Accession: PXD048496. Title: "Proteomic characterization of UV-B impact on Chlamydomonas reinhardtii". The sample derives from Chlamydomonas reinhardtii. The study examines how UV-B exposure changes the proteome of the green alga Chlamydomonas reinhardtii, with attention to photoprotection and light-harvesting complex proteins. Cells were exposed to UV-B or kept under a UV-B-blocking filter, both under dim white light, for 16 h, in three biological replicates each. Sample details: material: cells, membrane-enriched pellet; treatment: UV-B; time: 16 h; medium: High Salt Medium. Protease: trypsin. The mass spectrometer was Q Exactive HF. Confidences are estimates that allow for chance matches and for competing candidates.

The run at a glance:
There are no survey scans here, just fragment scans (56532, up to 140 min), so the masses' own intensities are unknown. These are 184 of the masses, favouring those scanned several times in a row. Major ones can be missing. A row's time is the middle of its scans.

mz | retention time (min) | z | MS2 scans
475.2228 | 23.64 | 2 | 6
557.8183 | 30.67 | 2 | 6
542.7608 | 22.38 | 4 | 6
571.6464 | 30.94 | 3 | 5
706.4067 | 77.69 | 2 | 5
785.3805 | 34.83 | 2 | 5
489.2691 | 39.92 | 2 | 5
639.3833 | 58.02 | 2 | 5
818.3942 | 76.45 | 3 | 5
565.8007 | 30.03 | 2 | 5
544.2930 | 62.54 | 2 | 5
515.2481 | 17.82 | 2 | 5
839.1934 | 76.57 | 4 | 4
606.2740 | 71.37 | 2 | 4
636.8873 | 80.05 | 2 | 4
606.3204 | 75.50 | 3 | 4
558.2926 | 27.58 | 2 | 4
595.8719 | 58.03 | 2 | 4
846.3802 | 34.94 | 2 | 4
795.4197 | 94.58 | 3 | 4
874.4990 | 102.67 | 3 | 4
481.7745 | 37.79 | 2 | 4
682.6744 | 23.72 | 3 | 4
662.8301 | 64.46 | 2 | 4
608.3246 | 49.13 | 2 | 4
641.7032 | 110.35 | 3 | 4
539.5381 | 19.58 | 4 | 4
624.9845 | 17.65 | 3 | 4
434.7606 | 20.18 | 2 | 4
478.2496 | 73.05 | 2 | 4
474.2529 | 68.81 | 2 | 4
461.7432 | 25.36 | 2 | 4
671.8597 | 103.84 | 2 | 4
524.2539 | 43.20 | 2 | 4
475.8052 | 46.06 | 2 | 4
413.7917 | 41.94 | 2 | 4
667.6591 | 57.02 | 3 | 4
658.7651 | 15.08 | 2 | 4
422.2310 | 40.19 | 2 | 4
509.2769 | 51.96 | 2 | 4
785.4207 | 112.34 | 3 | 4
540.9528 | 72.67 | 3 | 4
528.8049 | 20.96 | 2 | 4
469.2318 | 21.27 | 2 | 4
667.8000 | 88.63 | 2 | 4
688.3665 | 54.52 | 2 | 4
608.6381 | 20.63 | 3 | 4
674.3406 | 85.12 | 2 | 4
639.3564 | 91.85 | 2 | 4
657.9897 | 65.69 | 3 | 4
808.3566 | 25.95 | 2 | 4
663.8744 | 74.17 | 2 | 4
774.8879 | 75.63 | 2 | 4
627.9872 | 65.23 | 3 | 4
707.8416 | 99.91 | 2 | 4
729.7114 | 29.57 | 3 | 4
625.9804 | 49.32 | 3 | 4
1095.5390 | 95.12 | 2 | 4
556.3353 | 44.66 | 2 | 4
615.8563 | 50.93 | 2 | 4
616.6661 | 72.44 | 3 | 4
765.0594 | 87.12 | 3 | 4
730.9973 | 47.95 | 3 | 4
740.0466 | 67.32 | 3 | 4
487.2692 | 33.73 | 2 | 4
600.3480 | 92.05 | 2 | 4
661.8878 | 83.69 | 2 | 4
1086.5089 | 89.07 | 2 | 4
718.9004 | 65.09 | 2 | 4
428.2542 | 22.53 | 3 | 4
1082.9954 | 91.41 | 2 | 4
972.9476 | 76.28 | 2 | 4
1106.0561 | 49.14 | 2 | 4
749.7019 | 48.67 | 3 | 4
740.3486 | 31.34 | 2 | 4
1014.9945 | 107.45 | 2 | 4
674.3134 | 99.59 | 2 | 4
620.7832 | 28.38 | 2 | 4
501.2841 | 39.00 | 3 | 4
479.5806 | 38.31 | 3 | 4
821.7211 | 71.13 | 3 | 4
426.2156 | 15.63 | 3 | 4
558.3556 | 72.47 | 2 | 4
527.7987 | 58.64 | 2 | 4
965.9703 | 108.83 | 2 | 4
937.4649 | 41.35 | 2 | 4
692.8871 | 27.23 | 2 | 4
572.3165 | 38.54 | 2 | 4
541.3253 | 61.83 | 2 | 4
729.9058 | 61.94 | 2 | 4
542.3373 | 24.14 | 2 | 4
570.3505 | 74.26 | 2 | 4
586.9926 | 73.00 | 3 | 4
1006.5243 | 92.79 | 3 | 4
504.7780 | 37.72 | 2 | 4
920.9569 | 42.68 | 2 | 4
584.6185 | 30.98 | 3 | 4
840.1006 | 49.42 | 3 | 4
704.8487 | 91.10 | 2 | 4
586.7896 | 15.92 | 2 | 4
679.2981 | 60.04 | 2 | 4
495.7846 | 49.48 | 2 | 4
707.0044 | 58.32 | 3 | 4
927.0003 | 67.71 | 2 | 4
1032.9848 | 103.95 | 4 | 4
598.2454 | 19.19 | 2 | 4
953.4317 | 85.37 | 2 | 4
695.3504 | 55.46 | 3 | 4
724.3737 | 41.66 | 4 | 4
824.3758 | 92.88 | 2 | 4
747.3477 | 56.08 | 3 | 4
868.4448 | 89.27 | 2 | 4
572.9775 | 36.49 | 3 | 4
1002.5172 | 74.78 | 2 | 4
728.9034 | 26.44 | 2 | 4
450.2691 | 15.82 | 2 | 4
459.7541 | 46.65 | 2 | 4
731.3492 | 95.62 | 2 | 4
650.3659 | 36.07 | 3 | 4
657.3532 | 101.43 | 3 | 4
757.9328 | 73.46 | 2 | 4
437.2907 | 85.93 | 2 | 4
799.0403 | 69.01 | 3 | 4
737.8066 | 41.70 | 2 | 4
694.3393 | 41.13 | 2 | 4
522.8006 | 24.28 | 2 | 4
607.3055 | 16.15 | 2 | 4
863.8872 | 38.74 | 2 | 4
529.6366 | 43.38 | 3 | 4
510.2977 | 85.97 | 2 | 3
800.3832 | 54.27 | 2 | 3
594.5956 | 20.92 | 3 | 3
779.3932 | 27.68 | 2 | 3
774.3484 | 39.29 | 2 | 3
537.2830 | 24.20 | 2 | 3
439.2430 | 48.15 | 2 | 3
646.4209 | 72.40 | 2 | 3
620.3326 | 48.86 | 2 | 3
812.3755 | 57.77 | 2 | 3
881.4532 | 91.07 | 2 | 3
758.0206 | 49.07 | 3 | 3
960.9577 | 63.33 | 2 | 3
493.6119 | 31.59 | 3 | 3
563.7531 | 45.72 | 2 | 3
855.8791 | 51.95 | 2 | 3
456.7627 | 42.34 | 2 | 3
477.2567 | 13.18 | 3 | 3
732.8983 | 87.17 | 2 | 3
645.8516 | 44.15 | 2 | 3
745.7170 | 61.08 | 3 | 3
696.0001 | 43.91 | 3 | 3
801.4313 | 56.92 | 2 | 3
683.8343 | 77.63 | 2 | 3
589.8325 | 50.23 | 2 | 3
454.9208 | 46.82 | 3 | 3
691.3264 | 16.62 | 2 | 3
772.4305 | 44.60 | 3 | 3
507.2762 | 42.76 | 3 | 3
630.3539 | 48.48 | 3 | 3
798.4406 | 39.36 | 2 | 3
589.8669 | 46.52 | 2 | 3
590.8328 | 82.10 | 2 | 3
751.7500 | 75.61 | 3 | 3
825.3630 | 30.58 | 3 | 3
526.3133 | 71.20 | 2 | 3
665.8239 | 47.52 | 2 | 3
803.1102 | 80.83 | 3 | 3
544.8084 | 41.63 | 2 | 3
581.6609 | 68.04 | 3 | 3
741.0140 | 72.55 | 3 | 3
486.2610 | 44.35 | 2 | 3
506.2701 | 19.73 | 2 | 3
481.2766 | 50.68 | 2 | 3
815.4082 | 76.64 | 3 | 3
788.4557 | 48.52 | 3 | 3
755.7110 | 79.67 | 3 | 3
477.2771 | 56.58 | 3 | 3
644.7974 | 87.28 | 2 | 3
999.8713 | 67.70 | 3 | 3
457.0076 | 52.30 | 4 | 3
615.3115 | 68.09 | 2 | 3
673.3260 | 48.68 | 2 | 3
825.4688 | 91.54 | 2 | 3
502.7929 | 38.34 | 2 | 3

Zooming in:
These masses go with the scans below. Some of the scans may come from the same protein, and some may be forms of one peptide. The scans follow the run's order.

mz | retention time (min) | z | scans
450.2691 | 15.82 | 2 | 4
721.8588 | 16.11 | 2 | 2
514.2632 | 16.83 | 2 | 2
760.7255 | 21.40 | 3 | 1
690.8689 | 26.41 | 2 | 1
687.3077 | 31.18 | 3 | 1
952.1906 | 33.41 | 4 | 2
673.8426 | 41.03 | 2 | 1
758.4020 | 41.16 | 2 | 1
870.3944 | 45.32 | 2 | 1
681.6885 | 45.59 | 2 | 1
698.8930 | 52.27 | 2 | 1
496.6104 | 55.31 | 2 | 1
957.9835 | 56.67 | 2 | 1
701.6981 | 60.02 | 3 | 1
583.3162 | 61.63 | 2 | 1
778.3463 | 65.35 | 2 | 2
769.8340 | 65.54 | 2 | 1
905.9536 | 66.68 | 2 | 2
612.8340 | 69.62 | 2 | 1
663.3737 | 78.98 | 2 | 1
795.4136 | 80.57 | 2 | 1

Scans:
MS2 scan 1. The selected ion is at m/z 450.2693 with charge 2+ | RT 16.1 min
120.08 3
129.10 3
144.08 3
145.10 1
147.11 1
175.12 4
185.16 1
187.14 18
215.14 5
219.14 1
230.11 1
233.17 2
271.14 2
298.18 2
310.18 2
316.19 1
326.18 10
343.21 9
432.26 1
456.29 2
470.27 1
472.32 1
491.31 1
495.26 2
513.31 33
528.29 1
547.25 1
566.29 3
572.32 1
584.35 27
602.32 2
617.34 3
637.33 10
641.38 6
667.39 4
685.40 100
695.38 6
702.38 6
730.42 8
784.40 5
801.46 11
Top candidate: TLTAGLPAR (prob. 99%)
Protein: Phosphoglycerate mutase (CHLRE_06g293150v5, A0A2K3DQE1)
What each peak is: y1 = 175.12, a2 = 187.14, b2 = 215.14, TAG internal = 230.11, b3-H2O = 298.18, b3 = 316.19, y3-NH3 = 326.18, y3 = 343.21, y4 = 456.29, y5 = 513.31, y6 = 584.35, y7-H2O = 667.39, y7 = 685.40

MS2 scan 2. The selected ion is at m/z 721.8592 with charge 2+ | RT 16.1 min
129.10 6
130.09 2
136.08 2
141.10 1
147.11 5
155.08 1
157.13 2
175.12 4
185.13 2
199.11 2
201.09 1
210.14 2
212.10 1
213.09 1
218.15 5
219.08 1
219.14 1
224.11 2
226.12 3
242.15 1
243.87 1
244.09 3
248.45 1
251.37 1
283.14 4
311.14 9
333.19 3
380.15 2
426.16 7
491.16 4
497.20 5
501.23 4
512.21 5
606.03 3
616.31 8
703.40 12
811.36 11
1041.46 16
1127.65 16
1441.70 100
Top candidate: (-17.03)-QAGADADKATEALAK (prob. 99%)
Protein: RanBD1 domain-containing protein (CHLRE_01g049550v5, A0A2K3E7Z1)
What each peak is: y1-H2O = 129.10, y1-NH3 = 130.09, y1 = 147.11, a2 = 155.08, a3 = 212.10, y2 = 218.15, GAD internal = 244.09, a4 = 283.14, b4 = 311.14, b5 = 426.16, b6 = 497.20, y7 = 703.40, b9 = 811.36, b11 = 1041.46

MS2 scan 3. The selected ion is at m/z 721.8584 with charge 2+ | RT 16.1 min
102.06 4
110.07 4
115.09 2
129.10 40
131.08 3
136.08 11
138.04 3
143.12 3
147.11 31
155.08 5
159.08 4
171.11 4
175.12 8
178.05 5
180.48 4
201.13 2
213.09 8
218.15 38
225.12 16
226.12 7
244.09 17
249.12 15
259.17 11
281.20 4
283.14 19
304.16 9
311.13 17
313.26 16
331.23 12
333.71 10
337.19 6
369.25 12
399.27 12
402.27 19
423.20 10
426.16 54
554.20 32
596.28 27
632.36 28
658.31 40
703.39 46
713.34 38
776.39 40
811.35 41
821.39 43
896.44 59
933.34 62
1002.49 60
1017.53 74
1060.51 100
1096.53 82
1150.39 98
The same precursor as scan 2 and at about the same time. Shared peaks include scan 2's b4, b5, b9, y1, y2 and y7.
Top candidate: (-17.03)-QAGADADKATEALAK (prob. 99%)
Protein: RanBD1 domain-containing protein (CHLRE_01g049550v5, A0A2K3E7Z1)
What each peak is: imm E = 102.06, y1-H2O = 129.10, y1 = 147.11, a2 = 155.08, y2 = 218.15, GAD internal = 244.09, a4 = 283.14, b4 = 311.13, y3 = 331.23, y4 = 402.27, b5 = 426.16, y6 = 632.36, y7 = 703.39, parent-NH3²⁺ = 713.34, b9 = 811.35

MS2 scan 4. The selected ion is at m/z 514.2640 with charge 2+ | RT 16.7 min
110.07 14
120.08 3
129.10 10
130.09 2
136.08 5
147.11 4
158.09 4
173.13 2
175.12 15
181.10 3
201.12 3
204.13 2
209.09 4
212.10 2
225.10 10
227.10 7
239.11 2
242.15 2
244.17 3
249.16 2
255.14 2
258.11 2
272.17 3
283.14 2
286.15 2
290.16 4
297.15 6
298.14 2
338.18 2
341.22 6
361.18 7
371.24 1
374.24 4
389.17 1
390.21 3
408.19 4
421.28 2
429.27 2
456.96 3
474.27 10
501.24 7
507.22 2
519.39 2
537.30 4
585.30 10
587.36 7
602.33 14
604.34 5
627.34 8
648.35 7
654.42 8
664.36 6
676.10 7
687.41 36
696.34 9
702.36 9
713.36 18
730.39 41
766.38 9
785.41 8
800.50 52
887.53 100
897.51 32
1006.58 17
Top candidate: no peptide assigned

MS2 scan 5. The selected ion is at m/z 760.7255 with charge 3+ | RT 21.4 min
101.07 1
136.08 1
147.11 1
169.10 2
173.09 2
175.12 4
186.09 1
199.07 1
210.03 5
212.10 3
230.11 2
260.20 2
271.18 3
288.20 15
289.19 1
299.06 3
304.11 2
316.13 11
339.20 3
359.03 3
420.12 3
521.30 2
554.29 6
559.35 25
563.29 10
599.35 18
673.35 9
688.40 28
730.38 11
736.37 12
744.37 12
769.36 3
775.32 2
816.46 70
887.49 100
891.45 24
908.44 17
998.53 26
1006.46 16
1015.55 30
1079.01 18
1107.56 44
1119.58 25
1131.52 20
Top candidate: ATGAGAAHVATTAGQQAQESALLR (prob. 90%)
Protein: Uncharacterized protein (CHLRE_02g087150v5, A0A2K3E125)
What each peak is: imm Q = 101.07, b2 = 173.09, y1 = 175.12, GQ internal = 186.09, b3-H2O = 212.10, b3 = 230.11, y2-NH3 = 271.18, y2 = 288.20, y5 = 559.35, y6 = 688.40, b9 = 736.37, y7 = 816.46, y8 = 887.49, y9-NH3 = 998.53, y9 = 1015.55

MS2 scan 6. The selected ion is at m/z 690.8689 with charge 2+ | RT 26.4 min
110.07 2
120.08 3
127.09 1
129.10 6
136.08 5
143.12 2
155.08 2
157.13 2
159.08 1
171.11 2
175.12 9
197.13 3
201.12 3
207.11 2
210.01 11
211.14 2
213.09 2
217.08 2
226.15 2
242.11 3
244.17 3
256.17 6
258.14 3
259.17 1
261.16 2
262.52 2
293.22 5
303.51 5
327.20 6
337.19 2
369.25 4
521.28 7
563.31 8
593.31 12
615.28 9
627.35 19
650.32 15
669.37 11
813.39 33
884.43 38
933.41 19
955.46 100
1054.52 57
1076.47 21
Top candidate: LAAAVAAYGPSAYR (prob. 99%)
Protein: Alpha-2-macroglobulin domain-containing protein (CHLRE_16g677205v5, A0A2K3CVV5)
What each peak is: GP-CO internal = 127.09, imm Y = 136.08, AV-CO internal = 143.12, GP internal = 155.08, a2 = 157.13, SA internal = 159.08, AV internal = 171.11, y1 = 175.12, GPS internal = 242.11, b3 = 256.17, b4 = 327.20, y6 = 650.32, y7 = 813.39, y8 = 884.43, y9 = 955.46

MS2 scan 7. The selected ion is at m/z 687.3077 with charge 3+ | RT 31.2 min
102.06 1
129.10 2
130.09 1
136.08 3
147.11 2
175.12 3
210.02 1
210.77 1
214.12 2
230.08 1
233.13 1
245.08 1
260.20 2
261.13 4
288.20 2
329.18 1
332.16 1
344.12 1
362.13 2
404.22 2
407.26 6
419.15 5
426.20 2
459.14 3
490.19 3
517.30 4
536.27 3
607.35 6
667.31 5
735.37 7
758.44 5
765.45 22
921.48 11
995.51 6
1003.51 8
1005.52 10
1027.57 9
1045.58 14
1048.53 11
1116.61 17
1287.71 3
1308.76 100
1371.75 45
Top candidate: not identified

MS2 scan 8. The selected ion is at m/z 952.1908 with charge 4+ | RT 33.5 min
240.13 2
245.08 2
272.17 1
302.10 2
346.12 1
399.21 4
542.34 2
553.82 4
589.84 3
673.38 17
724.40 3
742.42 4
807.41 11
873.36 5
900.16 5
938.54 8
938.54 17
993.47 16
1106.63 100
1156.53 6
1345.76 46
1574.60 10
Top candidate: NAGRPPVDADYDEGDADDELDETPAAPAPVAEAAKPR (prob. 90%)
Protein: Proton pump-interactor 1 (CHLRE_03g194350v5, A0A2K3DYI3)
What each peak is: PAA internal = 240.13, DE internal = 245.08, y2 = 272.17, DAD internal = 302.10, DET internal = 346.12, b4 = 399.21, y5 = 542.34, y11²⁺ = 553.82, y14²⁺ = 673.38, y7-H2O = 724.40, y7 = 742.42, b8 = 807.41, y9 = 938.54, b10 = 993.47, y11 = 1106.63, b11 = 1156.53, y14 = 1345.76

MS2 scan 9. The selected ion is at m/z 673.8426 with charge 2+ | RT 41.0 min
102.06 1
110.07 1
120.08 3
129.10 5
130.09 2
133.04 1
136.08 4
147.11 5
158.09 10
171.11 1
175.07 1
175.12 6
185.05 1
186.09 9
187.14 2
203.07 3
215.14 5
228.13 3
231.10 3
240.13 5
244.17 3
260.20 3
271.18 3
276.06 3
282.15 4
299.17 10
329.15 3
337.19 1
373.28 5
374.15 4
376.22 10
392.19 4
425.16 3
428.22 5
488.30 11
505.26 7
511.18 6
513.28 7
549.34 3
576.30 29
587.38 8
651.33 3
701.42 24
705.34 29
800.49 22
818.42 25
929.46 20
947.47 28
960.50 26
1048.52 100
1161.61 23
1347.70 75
Top candidate: NALTELEAETQK (prob. 99%)
Protein: Proton pump-interactor 1 (CHLRE_03g194350v5, A0A2K3DYI3)
What each peak is: imm E = 102.06, y1-H2O = 129.10, y1-NH3 = 130.09, y1 = 147.11, a2 = 158.09, b2 = 186.09, LT-CO internal = 187.14, LT internal = 215.14, TE internal = 231.10, a3 = 271.18, b3-NH3 = 282.15, b3 = 299.17, y3 = 376.22, y4 = 505.26, y5 = 576.30, y6 = 705.34, y7 = 818.42, y8-H2O = 929.46, y8 = 947.47, y9 = 1048.52, y10 = 1161.61

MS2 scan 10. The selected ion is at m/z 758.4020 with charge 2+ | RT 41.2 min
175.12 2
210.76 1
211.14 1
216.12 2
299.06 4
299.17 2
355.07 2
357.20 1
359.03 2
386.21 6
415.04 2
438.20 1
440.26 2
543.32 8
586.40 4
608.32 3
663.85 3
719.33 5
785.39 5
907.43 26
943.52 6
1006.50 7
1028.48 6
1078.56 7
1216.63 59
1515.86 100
Top candidate: AVQPLVSTAC(+57.02)ELAR selected as M+1 (prob. 70%)
Protein: Uncharacterized protein (CHLRE_01g024950v5, A0A2K3E6D4), if the peptide is right
What each peak is: y1 = 175.12, b3 = 299.17, y12-H2O²⁺ = 663.85, y8 = 907.43, y9 = 1006.50, y11 = 1216.63

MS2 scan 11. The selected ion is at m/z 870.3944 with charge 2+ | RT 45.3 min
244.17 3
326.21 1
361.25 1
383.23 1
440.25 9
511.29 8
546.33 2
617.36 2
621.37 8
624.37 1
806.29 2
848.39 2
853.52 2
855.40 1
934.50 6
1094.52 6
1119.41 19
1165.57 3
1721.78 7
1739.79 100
Top candidate: (+27.99)-RC(+57.02)ETAC(+57.02)PTDFLSVR (prob. 35%)
Protein: Photosystem I iron-sulfur center (psaC, Q00914), if the peptide is right
What each peak is: y5 = 621.37, b6 = 806.29, y8 = 934.50, y9 = 1094.52, b9 = 1119.41, y10 = 1165.57, parent = 1739.79

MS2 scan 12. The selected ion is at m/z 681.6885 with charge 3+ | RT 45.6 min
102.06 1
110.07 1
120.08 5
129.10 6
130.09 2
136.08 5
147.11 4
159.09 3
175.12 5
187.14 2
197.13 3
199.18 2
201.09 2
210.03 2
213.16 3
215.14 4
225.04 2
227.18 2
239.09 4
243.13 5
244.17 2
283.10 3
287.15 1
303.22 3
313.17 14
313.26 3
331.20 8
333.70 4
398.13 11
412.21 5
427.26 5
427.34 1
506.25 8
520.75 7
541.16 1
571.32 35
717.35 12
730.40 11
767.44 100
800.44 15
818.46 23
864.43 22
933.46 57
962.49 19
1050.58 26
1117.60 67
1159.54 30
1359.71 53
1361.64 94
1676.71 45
Top candidate: KYVDPNFEPSVPVPEVAR (prob. 90%)
Protein: Uncharacterized protein (CHLRE_09g387000v5, A8IZH9)
What each peak is: imm E = 102.06, imm F = 120.08, imm Y = 136.08, y1 = 175.12, b4 = 506.25, y5 = 571.32, b6 = 717.35, y7 = 767.44, b7 = 864.43, y10 = 1050.58, b10-H2O = 1159.54

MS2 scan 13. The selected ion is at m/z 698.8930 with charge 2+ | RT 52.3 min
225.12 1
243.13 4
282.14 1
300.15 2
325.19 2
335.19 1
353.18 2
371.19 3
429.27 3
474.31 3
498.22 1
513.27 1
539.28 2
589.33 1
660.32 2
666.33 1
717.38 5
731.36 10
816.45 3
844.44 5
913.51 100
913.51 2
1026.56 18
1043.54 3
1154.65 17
Top candidate: ELGALPVQDVISR (prob. 99%)
Protein: threonine--tRNA ligase (CHLRE_10g421600v5, A0A2K3D985)
What each peak is: b2-H2O = 225.12, b2 = 243.13, b3-H2O = 282.14, b3 = 300.15, PVQ internal = 325.19, b4-H2O = 353.18, b4 = 371.19, y4 = 474.31, PVQDV internal = 539.28, y5 = 589.33, y6 = 717.38, y7 = 816.45, y8 = 913.51, y11 = 1154.65

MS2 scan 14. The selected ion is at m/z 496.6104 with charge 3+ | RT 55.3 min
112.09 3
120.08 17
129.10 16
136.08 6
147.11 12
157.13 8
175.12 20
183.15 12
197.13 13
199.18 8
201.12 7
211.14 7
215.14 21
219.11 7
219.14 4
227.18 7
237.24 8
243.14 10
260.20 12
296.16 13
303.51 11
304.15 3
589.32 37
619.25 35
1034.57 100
Top candidate: no peptide assigned

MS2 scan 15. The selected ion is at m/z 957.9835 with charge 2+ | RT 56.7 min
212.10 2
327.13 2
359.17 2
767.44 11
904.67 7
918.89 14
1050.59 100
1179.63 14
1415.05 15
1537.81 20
Top candidate: YVDPNFEPSVPVPEVAR (prob. 90%)
Protein: Uncharacterized protein (CHLRE_09g387000v5, A8IZH9)
What each peak is: PN internal = 212.10, DPN internal = 327.13, PNF internal = 359.17, y7 = 767.44, y10 = 1050.59, y11 = 1179.63, y14 = 1537.81

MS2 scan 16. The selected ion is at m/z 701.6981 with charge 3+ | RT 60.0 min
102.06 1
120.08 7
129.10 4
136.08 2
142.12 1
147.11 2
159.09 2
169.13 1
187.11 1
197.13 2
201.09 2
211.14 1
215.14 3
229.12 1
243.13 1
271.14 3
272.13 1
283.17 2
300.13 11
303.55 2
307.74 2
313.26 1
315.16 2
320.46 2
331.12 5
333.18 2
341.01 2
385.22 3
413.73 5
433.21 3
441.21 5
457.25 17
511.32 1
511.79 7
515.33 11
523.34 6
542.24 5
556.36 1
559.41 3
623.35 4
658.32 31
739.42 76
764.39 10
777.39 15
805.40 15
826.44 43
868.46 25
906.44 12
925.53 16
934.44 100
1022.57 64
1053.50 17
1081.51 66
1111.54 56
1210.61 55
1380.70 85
Top candidate: (+27.99)-TRFPQFEFPVSPGKPGQR (prob. 65%) / T(+27.99)RFPQFEFPVSPGKPGQR (prob. 5%)
Too few site-determining ions to place the modification firmly.
Protein: Phosphoglycerate mutase (CHLRE_06g293150v5, A0A2K3DQE1), if the peptide is right
What each peak is for the first candidate: a1 = 102.06, imm F = 120.08, PV-CO internal = 169.13, VS internal = 187.11, PV internal = 197.13, PGK internal = 283.17, y8²⁺ = 413.73, b3 = 433.21, y4 = 457.25, y10²⁺ = 511.79, b5 = 658.32, y7 = 739.42, b6 = 805.40, y8 = 826.44, a7 = 906.44, y9 = 925.53, b7 = 934.44, y10 = 1022.57, b8 = 1081.51

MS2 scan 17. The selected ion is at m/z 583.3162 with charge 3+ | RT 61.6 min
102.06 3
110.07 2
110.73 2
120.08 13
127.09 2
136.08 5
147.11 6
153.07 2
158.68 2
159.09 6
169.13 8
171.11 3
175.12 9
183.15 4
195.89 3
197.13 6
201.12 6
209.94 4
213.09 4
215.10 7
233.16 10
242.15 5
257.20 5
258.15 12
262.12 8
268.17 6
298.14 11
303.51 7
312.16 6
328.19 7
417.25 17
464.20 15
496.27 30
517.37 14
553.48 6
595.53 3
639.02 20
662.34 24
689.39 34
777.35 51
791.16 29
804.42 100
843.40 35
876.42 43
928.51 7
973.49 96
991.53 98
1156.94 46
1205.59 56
Top candidate: SLGALSDLPAELTHPAR (prob. 85%)
Protein: Uncharacterized protein (CHLRE_02g087150v5, A0A2K3E125)
What each peak is: imm E = 102.06, imm H = 110.07, y1 = 175.12, b2 = 201.12, b3 = 258.15, y9²⁺ = 496.27, y9 = 991.53

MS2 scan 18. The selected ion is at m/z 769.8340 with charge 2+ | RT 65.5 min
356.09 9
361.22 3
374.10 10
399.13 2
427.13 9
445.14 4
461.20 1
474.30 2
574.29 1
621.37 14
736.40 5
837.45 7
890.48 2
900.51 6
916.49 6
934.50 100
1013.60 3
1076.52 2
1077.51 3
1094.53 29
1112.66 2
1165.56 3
Top candidate: C(+39.99)ETAC(+57.02)PTDFLSVR (prob. 70%)
Protein: Photosystem I iron-sulfur center (psaC, Q00914), if the peptide is right
What each peak is: b3-H2O = 356.09, y3 = 361.22, b3 = 374.10, b4-H2O = 427.13, b4 = 445.14, y4 = 474.30, y10-H2O²⁺ = 574.29, y5 = 621.37, y6 = 736.40, y7 = 837.45, y8-H2O = 916.49, y8 = 934.50, y9-H2O = 1076.52, y9 = 1094.53, y10 = 1165.56

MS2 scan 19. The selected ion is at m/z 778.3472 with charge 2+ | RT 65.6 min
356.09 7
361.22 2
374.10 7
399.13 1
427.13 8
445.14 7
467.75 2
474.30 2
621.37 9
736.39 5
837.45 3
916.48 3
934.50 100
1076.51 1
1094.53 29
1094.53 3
Top candidate: C(+57.02)ETAC(+57.02)PTDFLSVR (prob. 99%)
Protein: Photosystem I iron-sulfur center (psaC, Q00914)
What each peak is: y3 = 361.22, y8²⁺ = 467.75, y4 = 474.30, y5 = 621.37, y6 = 736.39, y7 = 837.45, y8 = 934.50, y9-H2O = 1076.51, y9 = 1094.53

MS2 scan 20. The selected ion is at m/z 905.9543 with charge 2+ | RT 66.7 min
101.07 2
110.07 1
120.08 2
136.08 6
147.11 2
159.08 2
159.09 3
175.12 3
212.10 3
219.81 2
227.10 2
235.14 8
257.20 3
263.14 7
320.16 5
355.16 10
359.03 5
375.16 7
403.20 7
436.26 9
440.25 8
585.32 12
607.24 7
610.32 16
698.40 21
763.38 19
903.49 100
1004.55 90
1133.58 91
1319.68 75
Top candidate: VYGTAWETPEQLAAFK (prob. 99%)
Protein: threonine--tRNA ligase (CHLRE_10g421600v5, A0A2K3D985)
What each peak is: imm Q = 101.07, imm F = 120.08, imm Y = 136.08, y1 = 147.11, GT internal = 159.08, imm W = 159.09, PE internal = 227.10, a2 = 235.14, b2 = 263.14, b3 = 320.16, PEQ internal = 355.16, b4-H2O = 403.20, y4 = 436.26, PEQLAA internal = 610.32, y8 = 903.49, y9 = 1004.55, y10 = 1133.58, y11 = 1319.68

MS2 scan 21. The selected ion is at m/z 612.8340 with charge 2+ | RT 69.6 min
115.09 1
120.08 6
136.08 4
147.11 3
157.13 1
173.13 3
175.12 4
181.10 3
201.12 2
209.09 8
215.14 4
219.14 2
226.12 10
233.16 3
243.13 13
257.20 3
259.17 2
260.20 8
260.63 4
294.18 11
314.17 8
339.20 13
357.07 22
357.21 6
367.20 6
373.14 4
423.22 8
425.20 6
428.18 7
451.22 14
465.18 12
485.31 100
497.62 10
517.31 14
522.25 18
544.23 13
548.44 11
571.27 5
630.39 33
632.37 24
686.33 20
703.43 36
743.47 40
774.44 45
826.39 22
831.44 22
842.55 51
Top candidate: (-17.03)-QPIEAAFPQLK (prob. 99%)
Protein: Small EDRK-rich factor-like N-terminal domain-containing protein (CHLRE_01g016850v5, A8HPM7)
What each peak is: imm F = 120.08, y1 = 147.11, a2 = 181.10, b2 = 209.09, IE-CO internal = 215.14, PQ internal = 226.12, IE internal = 243.13, y2 = 260.20, a3 = 294.18, IEA internal = 314.17, PQL internal = 339.20, a4 = 423.22, b4 = 451.22, y4 = 485.31, b5 = 522.25, y5 = 632.37, y7 = 774.44

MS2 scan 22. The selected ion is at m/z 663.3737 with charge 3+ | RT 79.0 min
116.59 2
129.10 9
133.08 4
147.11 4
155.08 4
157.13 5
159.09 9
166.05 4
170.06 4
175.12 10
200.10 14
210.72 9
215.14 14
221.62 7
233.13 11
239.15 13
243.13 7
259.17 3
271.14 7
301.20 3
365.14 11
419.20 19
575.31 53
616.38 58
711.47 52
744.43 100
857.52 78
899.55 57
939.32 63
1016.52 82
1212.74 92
Top candidate: AQGEPYKLEILQSILQR selected as M+2 (prob. 90%)
Protein: threonine--tRNA ligase (CHLRE_10g421600v5, A0A2K3D985)
What each peak is: y1 = 175.12, b2 = 200.10, LE-CO internal = 215.14, LE internal = 243.13, y5 = 616.38, y6 = 744.43, y7 = 857.52, b9 = 1016.52, y10 = 1212.74

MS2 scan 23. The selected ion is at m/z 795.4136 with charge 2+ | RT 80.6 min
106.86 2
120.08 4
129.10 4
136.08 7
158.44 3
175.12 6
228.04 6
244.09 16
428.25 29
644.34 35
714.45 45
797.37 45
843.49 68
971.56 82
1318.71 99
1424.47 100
Top candidate: EAAPSYQEIEALLR (prob. 90%)
Protein: Uncharacterized protein (CHLRE_06g281800v5, A8J230)
What each peak is: imm Y = 136.08, y1 = 175.12, y6 = 714.45, y7 = 843.49, y8 = 971.56, y11 = 1318.71

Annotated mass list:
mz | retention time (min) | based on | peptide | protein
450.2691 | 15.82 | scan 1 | TLTAGLPAR | Phosphoglycerate mutase (A0A2K3DQE1)
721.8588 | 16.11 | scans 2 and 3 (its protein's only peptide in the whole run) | (-17.03)-QAGADADKATEALAK | RanBD1 domain-containing protein (A0A2K3E7Z1) (rests on one peptide)
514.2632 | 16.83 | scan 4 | unknown | -
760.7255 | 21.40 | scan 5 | ATGAGAAHVATTAGQQAQESALLR | Uncharacterized protein (A0A2K3E125)
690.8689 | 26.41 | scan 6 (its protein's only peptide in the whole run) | LAAAVAAYGPSAYR | Alpha-2-macroglobulin domain-containing protein (A0A2K3CVV5) (rests on one peptide)
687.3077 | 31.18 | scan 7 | unknown | -
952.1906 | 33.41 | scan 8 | NAGRPPVDADYDEGDADDELDETPAAPAPVAEAAKPR | Proton pump-interactor 1 (A0A2K3DYI3)
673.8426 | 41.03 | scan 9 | NALTELEAETQK | Proton pump-interactor 1 (A0A2K3DYI3)
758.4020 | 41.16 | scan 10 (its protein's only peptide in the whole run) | AVQPLVSTAC(+57.02)ELAR selected as M+1 (uncertain) | Uncharacterized protein (A0A2K3E6D4), if the peptide is right (rests on one peptide)
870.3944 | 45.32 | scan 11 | (+27.99)-RC(+57.02)ETAC(+57.02)PTDFLSVR (only a guess) | psaC, if the peptide is right
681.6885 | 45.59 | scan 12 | KYVDPNFEPSVPVPEVAR | Uncharacterized protein (A8IZH9)
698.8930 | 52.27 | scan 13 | ELGALPVQDVISR | threonine--tRNA ligase (A0A2K3D985)
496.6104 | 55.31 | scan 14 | unknown | -
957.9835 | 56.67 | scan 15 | YVDPNFEPSVPVPEVAR | Uncharacterized protein (A8IZH9)
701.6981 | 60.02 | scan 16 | (+27.99)-TRFPQFEFPVSPGKPGQR (uncertain) | Phosphoglycerate mutase (A0A2K3DQE1), if the peptide is right
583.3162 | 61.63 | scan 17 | SLGALSDLPAELTHPAR | Uncharacterized protein (A0A2K3E125)
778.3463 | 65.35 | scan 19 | C(+57.02)ETAC(+57.02)PTDFLSVR | psaC
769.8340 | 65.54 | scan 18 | C(+39.99)ETAC(+57.02)PTDFLSVR (uncertain) | psaC, if the peptide is right
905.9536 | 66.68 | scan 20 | VYGTAWETPEQLAAFK | threonine--tRNA ligase (A0A2K3D985)
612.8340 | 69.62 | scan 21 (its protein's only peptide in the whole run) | (-17.03)-QPIEAAFPQLK | Small EDRK-rich factor-like N-terminal domain-containing protein (A8HPM7) (rests on one peptide)
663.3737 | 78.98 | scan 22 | AQGEPYKLEILQSILQR selected as M+2 | threonine--tRNA ligase (A0A2K3D985)
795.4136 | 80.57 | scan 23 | EAAPSYQEIEALLR | Uncharacterized protein (A8J230)

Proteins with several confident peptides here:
- Scans 5 and 17: 2 peptides of Uncharacterized protein (CHLRE_02g087150v5, A0A2K3E125). These scans cover residues 254-277 and 528-544 of its 578 residues.
- Scans 8 and 9: 2 peptides of Proton pump-interactor 1 (CHLRE_03g194350v5, A0A2K3DYI3). These scans cover residues 214-225 and 424-460 of its 652 residues.
- Scans 12 and 15: 2 peptides of Uncharacterized protein (CHLRE_09g387000v5, A8IZH9). These scans cover residues 371-388 of its 620 residues.
- Scans 13, 20 and 22: 3 peptides of threonine--tRNA ligase (CHLRE_10g421600v5, A0A2K3D985). These scans cover residues 96-112, 202-217 and 600-612 of its 623 residues.